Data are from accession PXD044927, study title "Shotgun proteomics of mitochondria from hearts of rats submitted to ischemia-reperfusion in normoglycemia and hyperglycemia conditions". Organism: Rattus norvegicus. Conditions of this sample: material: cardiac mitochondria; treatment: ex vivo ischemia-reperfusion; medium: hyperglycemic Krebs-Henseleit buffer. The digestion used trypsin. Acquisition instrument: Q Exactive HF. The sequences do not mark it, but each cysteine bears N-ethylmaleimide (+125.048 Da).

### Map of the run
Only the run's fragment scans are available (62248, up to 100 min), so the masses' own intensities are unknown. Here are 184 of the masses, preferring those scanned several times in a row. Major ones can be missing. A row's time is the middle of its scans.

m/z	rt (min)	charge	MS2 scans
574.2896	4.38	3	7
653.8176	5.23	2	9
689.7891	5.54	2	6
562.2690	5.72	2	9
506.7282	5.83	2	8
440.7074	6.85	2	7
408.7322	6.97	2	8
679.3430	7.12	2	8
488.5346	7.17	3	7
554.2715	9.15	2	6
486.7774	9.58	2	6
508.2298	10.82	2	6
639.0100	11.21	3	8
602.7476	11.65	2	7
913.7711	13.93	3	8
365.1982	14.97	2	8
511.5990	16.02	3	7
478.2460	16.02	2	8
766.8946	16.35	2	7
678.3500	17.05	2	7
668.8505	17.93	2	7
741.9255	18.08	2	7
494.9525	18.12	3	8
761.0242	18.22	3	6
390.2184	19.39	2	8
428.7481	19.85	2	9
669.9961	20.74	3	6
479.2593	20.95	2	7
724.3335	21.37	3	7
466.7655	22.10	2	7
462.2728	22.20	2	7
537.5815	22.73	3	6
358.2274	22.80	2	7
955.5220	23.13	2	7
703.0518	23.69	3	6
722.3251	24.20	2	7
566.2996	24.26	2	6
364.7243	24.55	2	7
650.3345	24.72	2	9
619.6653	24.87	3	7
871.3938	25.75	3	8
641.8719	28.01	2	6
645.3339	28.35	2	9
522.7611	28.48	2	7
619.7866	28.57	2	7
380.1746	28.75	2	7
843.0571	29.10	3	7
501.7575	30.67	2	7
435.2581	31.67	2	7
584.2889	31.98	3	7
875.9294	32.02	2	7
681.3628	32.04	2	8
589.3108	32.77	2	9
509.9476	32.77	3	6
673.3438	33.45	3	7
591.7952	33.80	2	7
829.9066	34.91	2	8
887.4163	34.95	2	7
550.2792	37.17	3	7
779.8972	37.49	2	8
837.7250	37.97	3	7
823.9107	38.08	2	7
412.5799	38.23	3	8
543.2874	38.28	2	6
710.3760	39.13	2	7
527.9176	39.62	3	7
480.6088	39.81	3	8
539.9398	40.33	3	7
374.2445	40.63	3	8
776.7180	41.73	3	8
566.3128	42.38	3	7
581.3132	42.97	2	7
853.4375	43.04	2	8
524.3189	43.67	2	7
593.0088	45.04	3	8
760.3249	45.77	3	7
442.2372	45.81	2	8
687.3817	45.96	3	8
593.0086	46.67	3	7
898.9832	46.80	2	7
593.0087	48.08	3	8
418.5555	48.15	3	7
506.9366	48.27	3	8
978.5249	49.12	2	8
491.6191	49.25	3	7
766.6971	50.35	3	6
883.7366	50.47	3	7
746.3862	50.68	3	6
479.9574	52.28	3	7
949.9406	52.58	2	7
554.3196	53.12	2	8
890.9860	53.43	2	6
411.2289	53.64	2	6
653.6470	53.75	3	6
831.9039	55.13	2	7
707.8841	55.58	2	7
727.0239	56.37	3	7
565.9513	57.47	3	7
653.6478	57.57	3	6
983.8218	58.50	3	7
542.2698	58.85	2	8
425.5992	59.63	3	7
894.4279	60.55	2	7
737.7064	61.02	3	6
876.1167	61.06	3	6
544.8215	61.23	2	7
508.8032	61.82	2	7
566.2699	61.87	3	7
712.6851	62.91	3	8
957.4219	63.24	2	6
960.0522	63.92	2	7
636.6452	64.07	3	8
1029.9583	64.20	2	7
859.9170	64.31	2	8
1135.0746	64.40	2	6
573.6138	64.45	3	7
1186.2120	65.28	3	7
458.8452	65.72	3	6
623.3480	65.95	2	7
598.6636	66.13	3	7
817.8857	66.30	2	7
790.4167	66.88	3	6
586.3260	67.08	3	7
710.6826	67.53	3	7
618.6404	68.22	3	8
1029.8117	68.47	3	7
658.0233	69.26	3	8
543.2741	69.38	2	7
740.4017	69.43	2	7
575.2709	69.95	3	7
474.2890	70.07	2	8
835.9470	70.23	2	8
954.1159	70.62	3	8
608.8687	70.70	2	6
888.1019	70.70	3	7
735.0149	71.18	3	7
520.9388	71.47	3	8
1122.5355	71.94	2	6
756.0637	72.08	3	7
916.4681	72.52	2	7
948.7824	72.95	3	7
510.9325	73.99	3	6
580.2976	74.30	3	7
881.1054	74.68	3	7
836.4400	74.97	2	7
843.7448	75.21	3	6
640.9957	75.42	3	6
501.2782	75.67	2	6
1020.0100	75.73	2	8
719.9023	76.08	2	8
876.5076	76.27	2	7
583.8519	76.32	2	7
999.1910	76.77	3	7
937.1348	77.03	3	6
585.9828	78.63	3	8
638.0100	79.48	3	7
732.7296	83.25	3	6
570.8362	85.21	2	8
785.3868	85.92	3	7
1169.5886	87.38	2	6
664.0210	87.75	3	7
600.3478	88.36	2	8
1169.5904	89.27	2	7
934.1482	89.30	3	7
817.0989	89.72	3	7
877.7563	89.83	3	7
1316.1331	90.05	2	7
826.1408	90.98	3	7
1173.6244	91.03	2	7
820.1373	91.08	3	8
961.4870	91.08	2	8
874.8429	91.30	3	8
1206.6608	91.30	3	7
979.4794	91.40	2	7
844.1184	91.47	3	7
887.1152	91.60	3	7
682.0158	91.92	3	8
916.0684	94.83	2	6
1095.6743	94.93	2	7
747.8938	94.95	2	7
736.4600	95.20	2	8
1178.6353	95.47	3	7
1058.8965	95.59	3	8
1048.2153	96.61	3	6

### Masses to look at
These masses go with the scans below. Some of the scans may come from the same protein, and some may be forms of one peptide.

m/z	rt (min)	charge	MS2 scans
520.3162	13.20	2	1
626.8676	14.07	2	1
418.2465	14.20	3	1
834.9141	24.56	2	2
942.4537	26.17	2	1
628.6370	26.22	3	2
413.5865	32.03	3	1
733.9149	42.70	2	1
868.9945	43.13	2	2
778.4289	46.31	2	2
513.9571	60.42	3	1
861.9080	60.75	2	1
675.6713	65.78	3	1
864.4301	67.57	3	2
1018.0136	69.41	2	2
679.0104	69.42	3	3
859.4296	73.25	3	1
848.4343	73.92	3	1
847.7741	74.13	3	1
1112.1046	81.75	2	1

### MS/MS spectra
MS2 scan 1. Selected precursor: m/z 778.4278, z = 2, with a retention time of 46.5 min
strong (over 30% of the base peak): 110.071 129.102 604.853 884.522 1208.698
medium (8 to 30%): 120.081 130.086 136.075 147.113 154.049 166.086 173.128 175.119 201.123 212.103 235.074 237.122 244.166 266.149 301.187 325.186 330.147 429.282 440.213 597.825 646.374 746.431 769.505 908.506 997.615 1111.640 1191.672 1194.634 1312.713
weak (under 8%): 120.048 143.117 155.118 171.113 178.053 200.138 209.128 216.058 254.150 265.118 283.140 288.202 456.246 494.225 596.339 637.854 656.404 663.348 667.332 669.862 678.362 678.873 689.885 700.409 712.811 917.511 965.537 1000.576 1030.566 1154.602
Top hit: ISM[Oxidation]PNIDLNLKGPK
How sure: almost certain
Marked peaks: 129.102 -> y_1-H2O; 130.086 -> y_1-NH3; 147.113 -> y_1; 173.128 -> a_2; 201.123 -> b_2; 212.103 -> internal PN; 235.074 -> internal SM[Oxidation]; 244.166 -> y_2; 301.187 -> y_3; 325.186 -> internal PNI; 330.147 -> b_3-H2O; 429.282 -> y_4; 440.213 -> internal PNID; 456.246 -> internal NIDL; 596.339 -> y_11-NH3++; 604.853 -> y_11++; 646.374 -> y_12-CH4SO++; 656.404 -> y_6; 669.862 -> y_12-NH3++; 678.362 -> y_12++; 746.431 -> precursor-CH4SO++; 769.505 -> y_7; 884.522 -> y_8; 997.615 -> y_9; 1111.640 -> y_10; 1191.672 -> y_11-NH3; 1208.698 -> y_11; 1312.713 -> b_12

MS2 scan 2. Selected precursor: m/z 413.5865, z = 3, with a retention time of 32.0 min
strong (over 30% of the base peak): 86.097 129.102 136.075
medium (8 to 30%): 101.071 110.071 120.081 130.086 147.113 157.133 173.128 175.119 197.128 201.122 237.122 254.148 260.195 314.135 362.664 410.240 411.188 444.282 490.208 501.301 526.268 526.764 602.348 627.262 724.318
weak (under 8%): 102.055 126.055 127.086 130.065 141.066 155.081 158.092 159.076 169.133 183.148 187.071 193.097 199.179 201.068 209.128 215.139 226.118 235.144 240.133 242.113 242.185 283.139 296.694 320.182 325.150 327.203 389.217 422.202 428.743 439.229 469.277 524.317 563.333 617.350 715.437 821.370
Top hit: LKGPQITGPSLK
How sure: almost certain
Marked peaks: 86.097 -> imm L/I; 101.071 -> imm Q; 129.102 -> y_1-H2O; 130.086 -> y_1-NH3; 147.113 -> y_1; 242.113 -> internal GPS; 242.185 -> b_2; 254.148 -> b_5-NH3++; 260.195 -> y_2; 283.139 -> internal GPQ; 444.282 -> y_4; 501.301 -> y_5; 524.317 -> b_5; 563.333 -> y_11++; 602.348 -> y_6; 715.437 -> y_7

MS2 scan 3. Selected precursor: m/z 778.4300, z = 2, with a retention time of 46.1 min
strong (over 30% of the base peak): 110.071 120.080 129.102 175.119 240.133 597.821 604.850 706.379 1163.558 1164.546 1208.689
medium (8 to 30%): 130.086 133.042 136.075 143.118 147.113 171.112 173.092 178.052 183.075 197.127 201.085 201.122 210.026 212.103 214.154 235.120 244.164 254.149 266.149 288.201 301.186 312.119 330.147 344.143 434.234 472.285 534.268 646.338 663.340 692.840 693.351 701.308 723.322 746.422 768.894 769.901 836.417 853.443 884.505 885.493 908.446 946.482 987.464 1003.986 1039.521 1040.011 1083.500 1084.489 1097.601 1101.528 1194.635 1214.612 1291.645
Same precursor as scan 1 and at about the same time. Shared peaks include scan 1's b_2, y_1, y_2, y_3, y_8, y_11 and y_11++.
Top hit: ISM[Oxidation]PNIDLNLKGPK
How sure: highly likely
Marked peaks: 129.102 -> y_1-H2O; 130.086 -> y_1-NH3; 147.113 -> y_1; 201.122 -> b_2; 244.164 -> y_2; 301.186 -> y_3; 330.147 -> b_3-H2O; 604.850 -> y_11++; 746.422 -> precursor-CH4SO++; 769.901 -> precursor-NH3++; 884.505 -> y_8; 1208.689 -> y_11

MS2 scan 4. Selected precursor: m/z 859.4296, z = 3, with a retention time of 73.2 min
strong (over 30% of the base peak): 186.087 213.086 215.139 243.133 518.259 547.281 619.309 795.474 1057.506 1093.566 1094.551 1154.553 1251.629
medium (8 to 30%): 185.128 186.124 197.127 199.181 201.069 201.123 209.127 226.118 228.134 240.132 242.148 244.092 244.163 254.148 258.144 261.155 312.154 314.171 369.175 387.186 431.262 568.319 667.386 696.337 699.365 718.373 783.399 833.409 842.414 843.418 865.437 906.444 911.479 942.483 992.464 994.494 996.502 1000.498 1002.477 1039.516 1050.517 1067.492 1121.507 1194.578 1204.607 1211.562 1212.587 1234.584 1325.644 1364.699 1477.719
Top hit: IEGSITGPCVEIGTPDVDVHGLGGK with an M+1 precursor
How sure: highly likely
Marked peaks: 186.124 -> y_2-H2O; 215.139 -> a_2; 228.134 -> internal GLG; 240.132 -> internal GSI-H2O; 243.133 -> b_2; 258.144 -> internal GSI; 261.155 -> y_3; 312.154 -> internal PDV; 314.171 -> internal VDV; 369.175 -> b_4-H2O; 387.186 -> b_4; 431.262 -> y_5; 547.281 -> y_11++; 568.319 -> y_6; 667.386 -> y_7; 996.502 -> y_10; 1093.566 -> y_11; 1211.562 -> b_11; 1234.584 -> y_13-NH3; 1251.629 -> y_13; 1364.699 -> y_14

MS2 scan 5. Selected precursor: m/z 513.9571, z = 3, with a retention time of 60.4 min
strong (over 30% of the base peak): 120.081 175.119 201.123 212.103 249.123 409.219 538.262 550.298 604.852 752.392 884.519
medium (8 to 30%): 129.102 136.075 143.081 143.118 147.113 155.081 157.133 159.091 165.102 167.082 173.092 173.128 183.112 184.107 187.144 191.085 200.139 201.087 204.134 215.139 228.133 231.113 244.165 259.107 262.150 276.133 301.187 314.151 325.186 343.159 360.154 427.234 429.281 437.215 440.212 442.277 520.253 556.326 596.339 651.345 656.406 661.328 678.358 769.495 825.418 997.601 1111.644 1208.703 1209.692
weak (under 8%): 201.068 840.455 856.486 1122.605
Compared with scan 1, this peptide measures about 15.99 Da lighter. Recurring here: scan 1's y_4, y_6, y_7, y_8, y_9, y_10, y_11 and y_11++.
Top hit: ISMPNIDLNLKGPK
How sure: almost certain
Marked peaks: 129.102 -> y_1-H2O; 147.113 -> y_1; 173.128 -> a_2; 183.112 -> b_2-H2O; 201.123 -> b_2; 244.165 -> y_2; 301.187 -> y_3; 314.151 -> b_3-H2O; 325.186 -> internal PNI; 343.159 -> internal NID; 429.281 -> y_4; 440.212 -> internal PNID; 556.326 -> y_10++; 596.339 -> y_11-NH3++; 604.852 -> y_11++; 656.406 -> y_6; 769.495 -> y_7; 884.519 -> y_8; 997.601 -> y_9; 1111.644 -> y_10; 1208.703 -> y_11
Probably mixed in: EFTLEFSR/2 at m/z 514.76, with 175.119 -> y_1; 262.150 -> y_2; 409.219 -> y_3; 538.262 -> y_4; 651.345 -> y_5; 752.392 -> y_6

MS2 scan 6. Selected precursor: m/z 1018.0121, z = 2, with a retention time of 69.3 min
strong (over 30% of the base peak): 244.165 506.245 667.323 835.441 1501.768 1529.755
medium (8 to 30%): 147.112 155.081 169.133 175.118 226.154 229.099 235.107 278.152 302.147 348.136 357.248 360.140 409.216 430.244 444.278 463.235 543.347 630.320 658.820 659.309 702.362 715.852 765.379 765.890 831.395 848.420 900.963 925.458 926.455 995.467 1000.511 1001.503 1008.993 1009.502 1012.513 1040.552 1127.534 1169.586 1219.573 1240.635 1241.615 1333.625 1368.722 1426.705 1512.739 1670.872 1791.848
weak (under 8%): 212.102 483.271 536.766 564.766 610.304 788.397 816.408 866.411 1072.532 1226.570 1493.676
Top hit: FSMPGFKAEGPEVDVSLPK
How sure: almost certain
Marked peaks: 147.112 -> y_1; 226.154 -> y_2-H2O; 235.107 -> b_2; 244.165 -> y_2; 302.147 -> internal PGF; 348.136 -> b_3-H2O; 357.248 -> y_3; 430.244 -> internal PGFK; 444.278 -> y_4; 483.271 -> y_9-H2O++; 543.347 -> y_5; 630.320 -> internal PGFKAE; 835.441 -> y_16++; 848.420 -> b_8-H2O; 866.411 -> b_8; 900.963 -> y_17++; 995.467 -> b_9; 1008.993 -> precursor-H2O++; 1009.502 -> precursor-NH3++; 1040.552 -> y_10; 1169.586 -> y_11; 1240.635 -> y_12; 1368.722 -> y_13; 1791.848 -> b_17

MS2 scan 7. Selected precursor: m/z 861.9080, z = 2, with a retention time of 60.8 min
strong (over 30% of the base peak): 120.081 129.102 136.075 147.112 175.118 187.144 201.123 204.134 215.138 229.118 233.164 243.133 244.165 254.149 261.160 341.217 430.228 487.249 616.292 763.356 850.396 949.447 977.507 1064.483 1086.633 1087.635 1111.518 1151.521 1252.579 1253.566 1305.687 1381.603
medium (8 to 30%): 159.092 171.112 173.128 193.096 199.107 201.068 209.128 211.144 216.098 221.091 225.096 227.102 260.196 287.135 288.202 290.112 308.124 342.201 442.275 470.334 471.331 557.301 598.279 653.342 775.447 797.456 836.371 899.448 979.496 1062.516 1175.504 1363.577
Top hit: LDIETSDVSFEGPEGK
How sure: almost certain
Marked peaks: 120.081 -> imm F; 129.102 -> y_1-H2O; 147.112 -> y_1; 201.123 -> a_2; 204.134 -> y_2; 229.118 -> b_2; 342.201 -> b_3; 430.228 -> y_4; 487.249 -> y_5; 598.279 -> y_6-H2O; 616.292 -> y_6; 763.356 -> y_7; 850.396 -> y_8; 949.447 -> y_9; 1064.483 -> y_10; 1151.521 -> y_11; 1252.579 -> y_12; 1363.577 -> y_13-H2O; 1381.603 -> y_13

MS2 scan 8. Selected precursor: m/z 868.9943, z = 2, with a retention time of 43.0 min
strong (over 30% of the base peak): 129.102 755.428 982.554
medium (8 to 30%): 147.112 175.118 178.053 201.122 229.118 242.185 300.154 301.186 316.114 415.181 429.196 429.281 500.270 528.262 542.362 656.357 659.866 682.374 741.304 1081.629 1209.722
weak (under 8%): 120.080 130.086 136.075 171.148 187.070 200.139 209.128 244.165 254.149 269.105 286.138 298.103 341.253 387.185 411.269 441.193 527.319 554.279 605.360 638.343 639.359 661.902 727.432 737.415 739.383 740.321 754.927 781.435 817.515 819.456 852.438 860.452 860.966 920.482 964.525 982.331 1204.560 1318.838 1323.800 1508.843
Top hit: VEGEIKVPEVDIKGPK
How sure: almost certain
Marked peaks: 129.102 -> y_1-H2O; 130.086 -> y_1-NH3; 147.112 -> y_1; 187.070 -> internal EG; 201.122 -> a_2; 229.118 -> b_2; 242.185 -> internal IK; 244.165 -> y_2; 286.138 -> b_3; 298.103 -> internal EGE-H2O; 300.154 -> internal GEI; 301.186 -> y_3; 316.114 -> internal EGE; 341.253 -> internal IKV; 387.185 -> a_4; 411.269 -> y_4-H2O; 415.181 -> b_4; 429.196 -> internal EGEI; 429.281 -> y_4; 441.193 -> internal PEVD; 500.270 -> a_5; 528.262 -> b_5; 542.362 -> y_5; 554.279 -> internal PEVDI; 605.360 -> y_11++; 638.343 -> b_6-H2O; 656.357 -> b_6; 661.902 -> y_12++; 682.374 -> internal PEVDIK; 727.432 -> a_7; 737.415 -> b_7-H2O; 755.428 -> b_7; 819.456 -> y_15++; 982.554 -> y_9; 1081.629 -> y_10; 1209.722 -> y_11

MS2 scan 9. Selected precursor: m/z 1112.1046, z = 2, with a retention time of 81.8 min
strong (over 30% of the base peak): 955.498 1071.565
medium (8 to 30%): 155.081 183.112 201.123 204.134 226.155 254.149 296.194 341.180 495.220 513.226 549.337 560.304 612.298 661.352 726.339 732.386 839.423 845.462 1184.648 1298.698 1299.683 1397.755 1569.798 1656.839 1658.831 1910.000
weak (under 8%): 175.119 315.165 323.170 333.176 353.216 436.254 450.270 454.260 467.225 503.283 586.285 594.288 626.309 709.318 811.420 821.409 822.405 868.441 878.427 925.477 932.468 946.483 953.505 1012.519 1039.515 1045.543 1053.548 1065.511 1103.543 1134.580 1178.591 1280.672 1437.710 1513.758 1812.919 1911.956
Top hit: VTLPGVSGDVNLPEIATGGLEGK
How sure: highly likely
Marked peaks: 155.081 -> internal PG; 183.112 -> b_2-H2O; 201.123 -> b_2; 204.134 -> y_2; 254.149 -> internal PGV; 296.194 -> b_3-H2O; 315.165 -> y_3-H2O; 333.176 -> y_3; 341.180 -> internal PGVS; 450.270 -> b_5-H2O; 503.283 -> y_5; 513.226 -> internal PGVSGD; 549.337 -> b_6-H2O; 560.304 -> y_6; 661.352 -> y_7; 732.386 -> y_8; 845.462 -> y_9; 946.483 -> y_20-H2O++; 955.498 -> y_20++; 1053.548 -> y_11-H2O; 1071.565 -> y_11; 1184.648 -> y_12; 1280.672 -> y_13-H2O; 1298.698 -> y_13; 1397.755 -> y_14; 1569.798 -> y_16; 1656.839 -> y_17; 1812.919 -> y_19; 1910.000 -> y_20

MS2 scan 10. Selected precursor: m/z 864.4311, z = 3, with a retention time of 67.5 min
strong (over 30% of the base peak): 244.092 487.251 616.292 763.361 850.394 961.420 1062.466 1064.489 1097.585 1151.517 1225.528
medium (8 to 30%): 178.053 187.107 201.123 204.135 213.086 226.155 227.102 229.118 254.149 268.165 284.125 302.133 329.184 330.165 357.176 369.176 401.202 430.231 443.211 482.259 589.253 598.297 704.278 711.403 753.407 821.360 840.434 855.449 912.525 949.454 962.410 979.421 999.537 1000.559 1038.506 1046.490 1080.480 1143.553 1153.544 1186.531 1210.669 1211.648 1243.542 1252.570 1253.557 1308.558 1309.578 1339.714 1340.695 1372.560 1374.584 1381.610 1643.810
Against scan 7, the neutral mass is about 868.47 Da heavier. The peaks in common include scan 7's y_6, y_7, y_8, y_9, y_10, y_11, y_12 and y_13. Moved by the same mass: that scan's b_2 to 1097.585 (b_11 here), b_3 to 1210.669 (b_12 here).
Top hit: ATIDVSGPKLDIETSDVSFEGPEGK
How sure: almost certain
Marked peaks: 187.107 -> y_2-NH3; 201.123 -> internal ID-CO; 204.135 -> y_2; 226.155 -> internal PK; 227.102 -> internal PE; 229.118 -> internal ID; 268.165 -> b_3-H2O; 284.125 -> internal EGP; 302.133 -> internal DVS; 330.165 -> internal TID; 401.202 -> b_4; 430.231 -> y_4; 482.259 -> b_5-H2O; 487.251 -> y_5; 616.292 -> y_6; 763.361 -> y_7; 850.394 -> y_8; 949.454 -> y_9; 1064.489 -> y_10; 1097.585 -> b_11; 1151.517 -> y_11; 1153.544 -> y_22++; 1210.669 -> b_12; 1252.570 -> y_12; 1339.714 -> b_13; 1381.610 -> y_13

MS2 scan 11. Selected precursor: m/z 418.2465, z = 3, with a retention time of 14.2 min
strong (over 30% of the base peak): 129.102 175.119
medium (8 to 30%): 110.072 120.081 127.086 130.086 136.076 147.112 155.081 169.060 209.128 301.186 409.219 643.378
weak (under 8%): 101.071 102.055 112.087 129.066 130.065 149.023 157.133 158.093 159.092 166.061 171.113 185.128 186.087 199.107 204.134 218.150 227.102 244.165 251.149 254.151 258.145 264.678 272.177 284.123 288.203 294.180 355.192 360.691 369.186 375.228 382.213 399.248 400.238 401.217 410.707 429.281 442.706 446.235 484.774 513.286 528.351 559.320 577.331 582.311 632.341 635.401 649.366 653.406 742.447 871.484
Top hit: VKGPEVDVKGPK
How sure: almost certain
Marked peaks: 102.055 -> imm E; 129.102 -> y_1-H2O; 130.086 -> y_1-NH3; 147.112 -> y_1; 244.165 -> y_2; 264.678 -> y_5++; 284.123 -> internal GPE; 301.186 -> y_3; 429.281 -> y_4; 484.774 -> y_9++; 513.286 -> y_10++; 528.351 -> y_5; 577.331 -> y_11++; 643.378 -> y_6; 742.447 -> y_7; 871.484 -> y_8

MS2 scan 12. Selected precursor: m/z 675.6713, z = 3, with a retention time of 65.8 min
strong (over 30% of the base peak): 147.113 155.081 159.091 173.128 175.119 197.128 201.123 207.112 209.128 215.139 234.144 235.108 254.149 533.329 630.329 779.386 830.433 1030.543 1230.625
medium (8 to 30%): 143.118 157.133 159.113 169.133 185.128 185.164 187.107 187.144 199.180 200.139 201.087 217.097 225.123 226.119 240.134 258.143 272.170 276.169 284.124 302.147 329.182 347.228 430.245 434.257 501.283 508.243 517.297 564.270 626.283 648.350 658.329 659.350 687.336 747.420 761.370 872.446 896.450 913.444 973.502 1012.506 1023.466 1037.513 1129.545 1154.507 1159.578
Top hit: FSMPGFKAEGPEVDVSLSK
How sure: almost certain
Marked peaks: 147.113 -> y_1; 207.112 -> a_2; 217.097 -> b_2-H2O; 234.144 -> y_2; 235.108 -> b_2; 284.124 -> internal EGP; 302.147 -> internal PGF; 329.182 -> internal KAE; 347.228 -> y_3; 430.245 -> internal PGFK; 434.257 -> y_4; 501.283 -> internal PGFKA; 533.329 -> y_5; 648.350 -> y_6; 747.420 -> y_7; 830.433 -> y_16++; 896.450 -> b_17++; 973.502 -> y_9; 1030.543 -> y_10; 1159.578 -> y_11; 1230.625 -> y_12

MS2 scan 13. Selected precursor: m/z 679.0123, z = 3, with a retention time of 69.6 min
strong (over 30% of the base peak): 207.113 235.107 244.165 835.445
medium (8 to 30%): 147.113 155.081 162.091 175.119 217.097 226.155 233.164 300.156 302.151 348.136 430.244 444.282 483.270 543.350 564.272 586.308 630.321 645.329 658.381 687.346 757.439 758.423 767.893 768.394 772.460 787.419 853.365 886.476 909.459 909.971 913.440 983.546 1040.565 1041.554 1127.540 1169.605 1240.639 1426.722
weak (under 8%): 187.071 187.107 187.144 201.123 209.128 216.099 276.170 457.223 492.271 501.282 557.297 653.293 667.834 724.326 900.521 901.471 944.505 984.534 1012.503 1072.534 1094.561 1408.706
The same neutral mass as scan 6, at another charge and at about the same time. Shared peaks include that scan's y_1, y_2, y_4, y_5, y_10, y_11, y_12 and y_16++.
Top hit: FSMPGFKAEGPEVDVSLPK
How sure: almost certain
Marked peaks: 147.113 -> y_1; 155.081 -> internal PG; 187.071 -> internal EG; 187.107 -> internal VS; 201.123 -> internal SL; 207.113 -> a_2; 217.097 -> b_2-H2O; 226.155 -> y_2-H2O; 235.107 -> b_2; 244.165 -> y_2; 276.170 -> internal FK; 302.151 -> internal PGF; 348.136 -> b_3-H2O; 430.244 -> internal PGFK; 444.282 -> y_4; 483.270 -> y_9-H2O++; 492.271 -> y_9++; 501.282 -> internal PGFKA; 543.350 -> y_5; 557.297 -> y_16+++; 630.321 -> internal PGFKAE; 658.381 -> y_6; 757.439 -> y_7; 835.445 -> y_16++; 886.476 -> y_8; 983.546 -> y_9; 1040.565 -> y_10; 1169.605 -> y_11; 1240.639 -> y_12

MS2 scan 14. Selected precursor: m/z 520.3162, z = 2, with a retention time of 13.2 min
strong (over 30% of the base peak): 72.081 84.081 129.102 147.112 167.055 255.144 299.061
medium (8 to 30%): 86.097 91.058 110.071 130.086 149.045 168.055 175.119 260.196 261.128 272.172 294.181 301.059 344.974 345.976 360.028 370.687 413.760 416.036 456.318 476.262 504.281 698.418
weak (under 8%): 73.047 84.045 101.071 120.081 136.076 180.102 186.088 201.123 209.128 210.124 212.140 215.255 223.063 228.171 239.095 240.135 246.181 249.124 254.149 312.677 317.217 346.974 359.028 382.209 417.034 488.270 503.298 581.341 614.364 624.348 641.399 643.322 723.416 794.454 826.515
Top hit: GGVKGPQVAVK
How sure: almost certain
Marked peaks: 72.081 -> imm V; 84.045 -> imm Q-NH3; 84.081 -> imm K-NH3; 101.071 -> imm Q; 129.102 -> y_1-H2O; 130.086 -> y_1-NH3; 147.112 -> y_1; 228.171 -> y_2-H2O; 240.135 -> b_6-NH3++; 246.181 -> y_2; 312.677 -> b_7++; 317.217 -> y_3; 382.209 -> b_5-NH3; 413.760 -> y_8++; 624.348 -> b_7; 641.399 -> y_6; 698.418 -> y_7; 723.416 -> b_8; 794.454 -> b_9; 826.515 -> y_8

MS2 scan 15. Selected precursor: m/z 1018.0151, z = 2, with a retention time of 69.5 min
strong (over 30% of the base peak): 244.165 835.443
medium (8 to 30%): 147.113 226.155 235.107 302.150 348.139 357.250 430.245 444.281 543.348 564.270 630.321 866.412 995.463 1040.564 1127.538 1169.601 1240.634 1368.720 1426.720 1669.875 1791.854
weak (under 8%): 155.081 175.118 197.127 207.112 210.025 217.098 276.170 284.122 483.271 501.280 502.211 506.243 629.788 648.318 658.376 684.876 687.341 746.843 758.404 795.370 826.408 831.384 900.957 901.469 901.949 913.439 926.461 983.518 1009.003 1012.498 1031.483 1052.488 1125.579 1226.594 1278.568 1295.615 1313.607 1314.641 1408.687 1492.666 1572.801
Same neutral mass as scan 13, in a different charge state and at about the same time. The peaks in common include scan 13's y_2, y_4, y_5, y_6, y_10, y_11, y_12 and y_16++.
Top hit: FSMPGFKAEGPEVDVSLPK
How sure: almost certain
Marked peaks: 147.113 -> y_1; 155.081 -> internal PG; 207.112 -> a_2; 217.098 -> b_2-H2O; 226.155 -> y_2-H2O; 235.107 -> b_2; 244.165 -> y_2; 276.170 -> internal FK; 284.122 -> internal EGP; 302.150 -> internal PGF; 348.139 -> b_3-H2O; 357.250 -> y_3; 430.245 -> internal PGFK; 444.281 -> y_4; 483.271 -> y_9-H2O++; 501.280 -> internal PGFKA; 502.211 -> b_5-H2O; 543.348 -> y_5; 630.321 -> internal PGFKAE; 658.376 -> y_6; 684.876 -> y_13++; 746.843 -> b_14++; 758.404 -> y_14++; 831.384 -> b_16-NH3++; 835.443 -> y_16++; 866.412 -> b_8; 900.957 -> y_17++; 995.463 -> b_9; 1009.003 -> precursor-H2O++; 1040.564 -> y_10; 1052.488 -> b_10; 1169.601 -> y_11; 1240.634 -> y_12; 1278.568 -> b_12; 1368.720 -> y_13; 1492.666 -> b_14; 1572.801 -> y_15; 1669.875 -> y_16; 1791.854 -> b_17

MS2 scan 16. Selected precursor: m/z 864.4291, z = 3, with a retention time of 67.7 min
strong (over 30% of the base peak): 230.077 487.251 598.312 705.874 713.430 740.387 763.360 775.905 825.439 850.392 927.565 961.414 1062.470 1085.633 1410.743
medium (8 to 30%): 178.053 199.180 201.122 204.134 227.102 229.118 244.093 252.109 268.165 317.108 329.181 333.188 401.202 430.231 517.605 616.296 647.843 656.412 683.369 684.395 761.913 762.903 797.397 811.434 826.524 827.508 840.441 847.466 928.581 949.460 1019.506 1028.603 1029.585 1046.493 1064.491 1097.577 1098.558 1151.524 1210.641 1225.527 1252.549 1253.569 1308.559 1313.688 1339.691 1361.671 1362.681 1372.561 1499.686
The same precursor as scan 10 and at about the same time. Shared peaks include scan 10's y_5, y_6, y_7, y_8, y_9, y_10, y_11 and y_12.
Top hit: ATIDVSGPKLDIETSDVSFEGPEGK
How sure: almost certain
Marked peaks: 204.134 -> y_2; 268.165 -> b_3-H2O; 401.202 -> b_4; 430.231 -> y_4; 487.251 -> y_5; 616.296 -> y_6; 763.360 -> y_7; 850.392 -> y_8; 949.460 -> y_9; 1046.493 -> y_20++; 1064.491 -> y_10; 1097.577 -> b_11; 1151.524 -> y_11; 1252.549 -> y_12; 1339.691 -> b_13

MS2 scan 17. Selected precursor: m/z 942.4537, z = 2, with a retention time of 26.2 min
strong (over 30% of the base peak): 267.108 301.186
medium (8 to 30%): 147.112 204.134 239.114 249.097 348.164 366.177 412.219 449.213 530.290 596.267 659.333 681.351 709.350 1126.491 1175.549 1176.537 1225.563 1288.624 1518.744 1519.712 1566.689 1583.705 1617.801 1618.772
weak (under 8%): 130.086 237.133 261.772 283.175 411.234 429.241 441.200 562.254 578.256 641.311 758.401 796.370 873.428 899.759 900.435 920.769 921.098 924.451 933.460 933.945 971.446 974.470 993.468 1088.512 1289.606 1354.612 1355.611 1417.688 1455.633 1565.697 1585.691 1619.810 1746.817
Top hit: HEVTEISNTDVETQPGK
How sure: almost certain
Marked peaks: 130.086 -> y_1-NH3; 147.112 -> y_1; 204.134 -> y_2; 239.114 -> a_2; 249.097 -> b_2-H2O; 267.108 -> b_2; 283.175 -> y_3-H2O; 301.186 -> y_3; 348.164 -> b_3-H2O; 366.177 -> b_3; 411.234 -> y_4-H2O; 412.219 -> y_4-NH3; 429.241 -> y_4; 449.213 -> b_4-H2O; 530.290 -> y_5; 578.256 -> b_5-H2O; 596.267 -> b_5; 659.333 -> y_6; 681.351 -> a_6; 709.350 -> b_6; 758.401 -> y_7; 796.370 -> b_7; 873.428 -> y_8; 933.460 -> precursor-H2O++; 933.945 -> precursor-NH3++; 974.470 -> y_9; 993.468 -> b_9-H2O; 1088.512 -> y_10; 1126.491 -> b_10; 1175.549 -> y_11; 1225.563 -> b_11; 1288.624 -> y_12; 1354.612 -> b_12; 1355.611 -> b_12 13C; 1417.688 -> y_13; 1455.633 -> b_13; 1518.744 -> y_14; 1565.697 -> b_14-H2O; 1566.689 -> b_14-NH3; 1583.705 -> b_14; 1617.801 -> y_15; 1746.817 -> y_16

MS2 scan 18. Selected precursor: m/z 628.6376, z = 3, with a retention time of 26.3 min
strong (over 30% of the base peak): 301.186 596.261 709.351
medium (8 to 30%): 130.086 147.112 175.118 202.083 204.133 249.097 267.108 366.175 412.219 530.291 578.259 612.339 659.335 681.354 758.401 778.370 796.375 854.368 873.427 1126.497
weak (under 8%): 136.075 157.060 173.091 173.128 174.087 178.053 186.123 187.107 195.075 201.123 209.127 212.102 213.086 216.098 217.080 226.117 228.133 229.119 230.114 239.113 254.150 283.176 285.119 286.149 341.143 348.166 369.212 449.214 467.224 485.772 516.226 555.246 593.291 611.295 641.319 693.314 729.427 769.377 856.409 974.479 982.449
Same neutral mass as scan 17, at another charge and at about the same time. Shared peaks include that scan's y_1, y_2, y_3, y_5, y_6, y_7, y_8 and y_9.
Top hit: HEVTEISNTDVETQPGK
How sure: almost certain
Marked peaks: 130.086 -> y_1-NH3; 147.112 -> y_1; 173.128 -> internal VT-CO; 174.087 -> internal SN-CO; 186.123 -> y_2-H2O; 187.107 -> y_2-NH3; 201.123 -> internal VT; 202.083 -> internal SN; 204.133 -> y_2; 212.102 -> internal TQ-H2O; 216.098 -> internal NT; 217.080 -> internal TD; 226.117 -> internal QP; 229.119 -> internal EV; 230.114 -> internal TQ; 239.113 -> a_2; 249.097 -> b_2-H2O; 267.108 -> b_2; 283.176 -> y_3-H2O; 301.186 -> y_3; 348.166 -> b_3-H2O; 366.175 -> b_3; 412.219 -> y_4-NH3; 449.214 -> b_4-H2O; 467.224 -> b_4; 530.291 -> y_5; 555.246 -> b_10-NH3++; 578.259 -> b_5-H2O; 596.261 -> b_5; 641.319 -> y_6-H2O; 659.335 -> y_6; 681.354 -> a_6; 709.351 -> b_6; 758.401 -> y_7; 778.370 -> b_7-H2O; 796.375 -> b_7; 856.409 -> y_8-NH3; 873.427 -> y_8; 974.479 -> y_9; 1126.497 -> b_10

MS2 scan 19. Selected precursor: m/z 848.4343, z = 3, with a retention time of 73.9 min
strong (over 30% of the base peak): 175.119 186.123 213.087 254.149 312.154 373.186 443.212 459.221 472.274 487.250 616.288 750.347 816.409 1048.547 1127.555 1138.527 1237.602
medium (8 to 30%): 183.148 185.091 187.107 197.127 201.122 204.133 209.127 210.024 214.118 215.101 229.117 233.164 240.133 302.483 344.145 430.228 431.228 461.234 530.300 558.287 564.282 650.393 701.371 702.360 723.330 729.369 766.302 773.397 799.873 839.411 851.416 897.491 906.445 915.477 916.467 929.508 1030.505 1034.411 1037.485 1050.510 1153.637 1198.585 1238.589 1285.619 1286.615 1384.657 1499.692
Top hit: VDIDISGTKVEVSAPDVSIEGPEGK with an M+2 precursor
How sure: almost certain
Marked peaks: 186.123 -> y_2-H2O; 187.107 -> a_2; 204.133 -> y_2; 215.101 -> b_2; 312.154 -> internal PDV; 344.145 -> internal DID; 430.228 -> y_4; 443.212 -> b_4; 487.250 -> y_5; 564.282 -> y_11++; 616.288 -> y_6; 729.369 -> y_7; 816.409 -> y_8; 915.477 -> y_9; 1030.505 -> y_10; 1127.555 -> y_11; 1198.585 -> y_12; 1285.619 -> y_13; 1286.615 -> y_13 13C

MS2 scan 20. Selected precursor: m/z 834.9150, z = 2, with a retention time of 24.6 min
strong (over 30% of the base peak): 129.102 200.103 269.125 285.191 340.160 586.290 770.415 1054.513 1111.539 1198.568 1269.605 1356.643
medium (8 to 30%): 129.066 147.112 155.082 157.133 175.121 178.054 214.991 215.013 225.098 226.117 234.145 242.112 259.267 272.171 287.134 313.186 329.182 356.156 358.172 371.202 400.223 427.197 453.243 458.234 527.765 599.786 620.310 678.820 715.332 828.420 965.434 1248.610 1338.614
Top hit: AGAISASGPELEGASHSK
How sure: almost certain
Marked peaks: 129.066 -> b_2; 129.102 -> y_1-H2O; 147.112 -> y_1; 155.082 -> internal GP; 200.103 -> b_3; 225.098 -> internal SH; 234.145 -> y_2; 242.112 -> internal SGP; 285.191 -> a_4; 313.186 -> b_4; 329.182 -> internal GAIS; 371.202 -> y_3; 400.223 -> b_5; 453.243 -> b_6-H2O; 458.234 -> y_4; 527.765 -> y_10++; 586.290 -> y_6; 599.786 -> y_12++; 678.820 -> y_14++; 715.332 -> y_7; 828.420 -> y_8; 1054.513 -> y_10; 1111.539 -> y_11; 1198.568 -> y_12; 1269.605 -> y_13; 1338.614 -> y_14-H2O; 1356.643 -> y_14

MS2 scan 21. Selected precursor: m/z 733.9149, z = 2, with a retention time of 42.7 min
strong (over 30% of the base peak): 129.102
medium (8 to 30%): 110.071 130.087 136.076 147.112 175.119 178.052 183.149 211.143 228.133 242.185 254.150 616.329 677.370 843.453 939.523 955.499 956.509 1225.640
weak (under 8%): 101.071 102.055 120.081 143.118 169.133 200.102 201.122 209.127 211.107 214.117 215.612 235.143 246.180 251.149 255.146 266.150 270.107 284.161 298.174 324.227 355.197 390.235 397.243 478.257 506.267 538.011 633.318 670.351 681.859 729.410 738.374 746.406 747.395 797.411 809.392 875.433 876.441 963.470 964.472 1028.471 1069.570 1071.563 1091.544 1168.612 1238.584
Top hit: LKGPDINLPEGSVK
How sure: almost certain
Marked peaks: 102.055 -> imm E; 129.102 -> y_1-H2O; 130.087 -> y_1-NH3; 147.112 -> y_1; 242.185 -> b_2; 246.180 -> y_2; 270.107 -> internal GPD; 390.235 -> y_4; 616.329 -> y_6; 677.370 -> y_13++; 729.410 -> y_7; 843.453 -> y_8; 1071.563 -> y_10; 1168.612 -> y_11; 1225.640 -> y_12

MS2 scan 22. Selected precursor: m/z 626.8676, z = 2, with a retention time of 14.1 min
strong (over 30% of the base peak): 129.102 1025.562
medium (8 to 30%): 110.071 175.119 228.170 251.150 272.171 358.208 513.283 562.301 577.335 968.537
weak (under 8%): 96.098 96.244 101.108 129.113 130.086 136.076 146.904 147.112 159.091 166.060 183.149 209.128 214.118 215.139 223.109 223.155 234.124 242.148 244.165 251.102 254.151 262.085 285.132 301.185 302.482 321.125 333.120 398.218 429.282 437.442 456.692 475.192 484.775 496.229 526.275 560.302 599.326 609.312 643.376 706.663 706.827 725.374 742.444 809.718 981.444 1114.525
Same neutral mass as scan 11, at another charge and at about the same time. The peaks in common include that scan's y_2, y_3, y_4, y_6, y_7, y_9++, y_10++ and y_11++.
Top hit: VKGPEVDVKGPK
How sure: almost certain
Marked peaks: 101.108 -> imm K; 129.102 -> y_1-H2O; 130.086 -> y_1-NH3; 147.112 -> y_1; 228.170 -> b_2; 244.165 -> y_2; 301.185 -> y_3; 429.282 -> y_4; 484.775 -> y_9++; 513.283 -> y_10++; 577.335 -> y_11++; 643.376 -> y_6; 725.374 -> b_7; 742.444 -> y_7; 968.537 -> y_9; 1025.562 -> y_10

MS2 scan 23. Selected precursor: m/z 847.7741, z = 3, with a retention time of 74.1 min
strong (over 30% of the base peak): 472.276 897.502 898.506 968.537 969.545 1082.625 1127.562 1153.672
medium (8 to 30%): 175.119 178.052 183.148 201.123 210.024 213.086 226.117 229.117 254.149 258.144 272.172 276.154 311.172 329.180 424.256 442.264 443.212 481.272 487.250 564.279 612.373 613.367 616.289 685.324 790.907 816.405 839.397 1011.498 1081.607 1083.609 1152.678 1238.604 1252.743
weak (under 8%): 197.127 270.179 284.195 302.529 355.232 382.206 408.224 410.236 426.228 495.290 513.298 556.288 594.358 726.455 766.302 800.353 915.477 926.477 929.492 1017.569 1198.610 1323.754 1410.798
Top hit: VDIDISGTKVEVSAPDVSIEGPEGK
How sure: highly likely
Marked peaks: 443.212 -> b_4; 487.250 -> y_5; 556.288 -> b_5; 564.279 -> y_11++; 616.289 -> y_6; 816.405 -> y_8; 915.477 -> y_9; 929.492 -> b_9; 1127.562 -> y_11; 1198.610 -> y_12
Probably mixed in: GLLSAVALAPQTVPVEK/2 at m/z 847.00, with 276.154 -> y_2; 284.195 -> b_3; 442.264 -> b_5; 472.276 -> y_4; 612.373 -> b_7; 897.502 -> y_8; 968.537 -> y_9

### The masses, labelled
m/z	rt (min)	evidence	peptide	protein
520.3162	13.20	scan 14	GGVKGPQVAVK	Ahnak
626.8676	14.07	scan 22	VKGPEVDVKGPK	Ahnak
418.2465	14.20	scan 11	VKGPEVDVKGPK	Ahnak
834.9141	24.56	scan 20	AGAISASGPELEGASHSK	Ahnak
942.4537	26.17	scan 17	HEVTEISNTDVETQPGK	Ahnak
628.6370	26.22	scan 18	HEVTEISNTDVETQPGK	Ahnak
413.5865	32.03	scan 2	LKGPQITGPSLK	Ahnak
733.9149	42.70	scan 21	LKGPDINLPEGSVK	Ahnak
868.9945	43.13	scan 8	VEGEIKVPEVDIKGPK	Ahnak
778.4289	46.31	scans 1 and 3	ISM[Oxidation]PNIDLNLKGPK	Ahnak
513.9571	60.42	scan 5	ISMPNIDLNLKGPK	Ahnak
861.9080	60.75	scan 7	LDIETSDVSFEGPEGK	Ahnak
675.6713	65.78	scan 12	FSMPGFKAEGPEVDVSLSK	Ahnak
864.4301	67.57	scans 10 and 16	ATIDVSGPKLDIETSDVSFEGPEGK	Ahnak
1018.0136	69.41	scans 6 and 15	FSMPGFKAEGPEVDVSLPK	Ahnak
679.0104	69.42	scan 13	FSMPGFKAEGPEVDVSLPK	Ahnak
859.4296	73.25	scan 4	IEGSITGPCVEIGTPDVDVHGLGGK with an M+1 precursor	Ahnak
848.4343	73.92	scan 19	VDIDISGTKVEVSAPDVSIEGPEGK with an M+2 precursor	Ahnak
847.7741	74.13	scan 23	VDIDISGTKVEVSAPDVSIEGPEGK	Ahnak
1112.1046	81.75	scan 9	VTLPGVSGDVNLPEIATGGLEGK	Ahnak

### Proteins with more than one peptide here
- Scans 1, 2, 3, 4, 5, 6, 7, 8, 9, 10, 11, 12, 13, 14, 15, 16, 17, 18, 19, 20, 21, 22 and 23: 15 peptides of AHNAK nucleoprotein (Ahnak, A0ABK0LFP9). These scans cover residues 223-239, 263-280, 411-422, 446-470, 497-519, 564-574, 635-646, 712-725, 806-830, 1176-1200, 1285-1303, 1371-1386, 1413-1431 and 1474-1487 of its 5678 residues.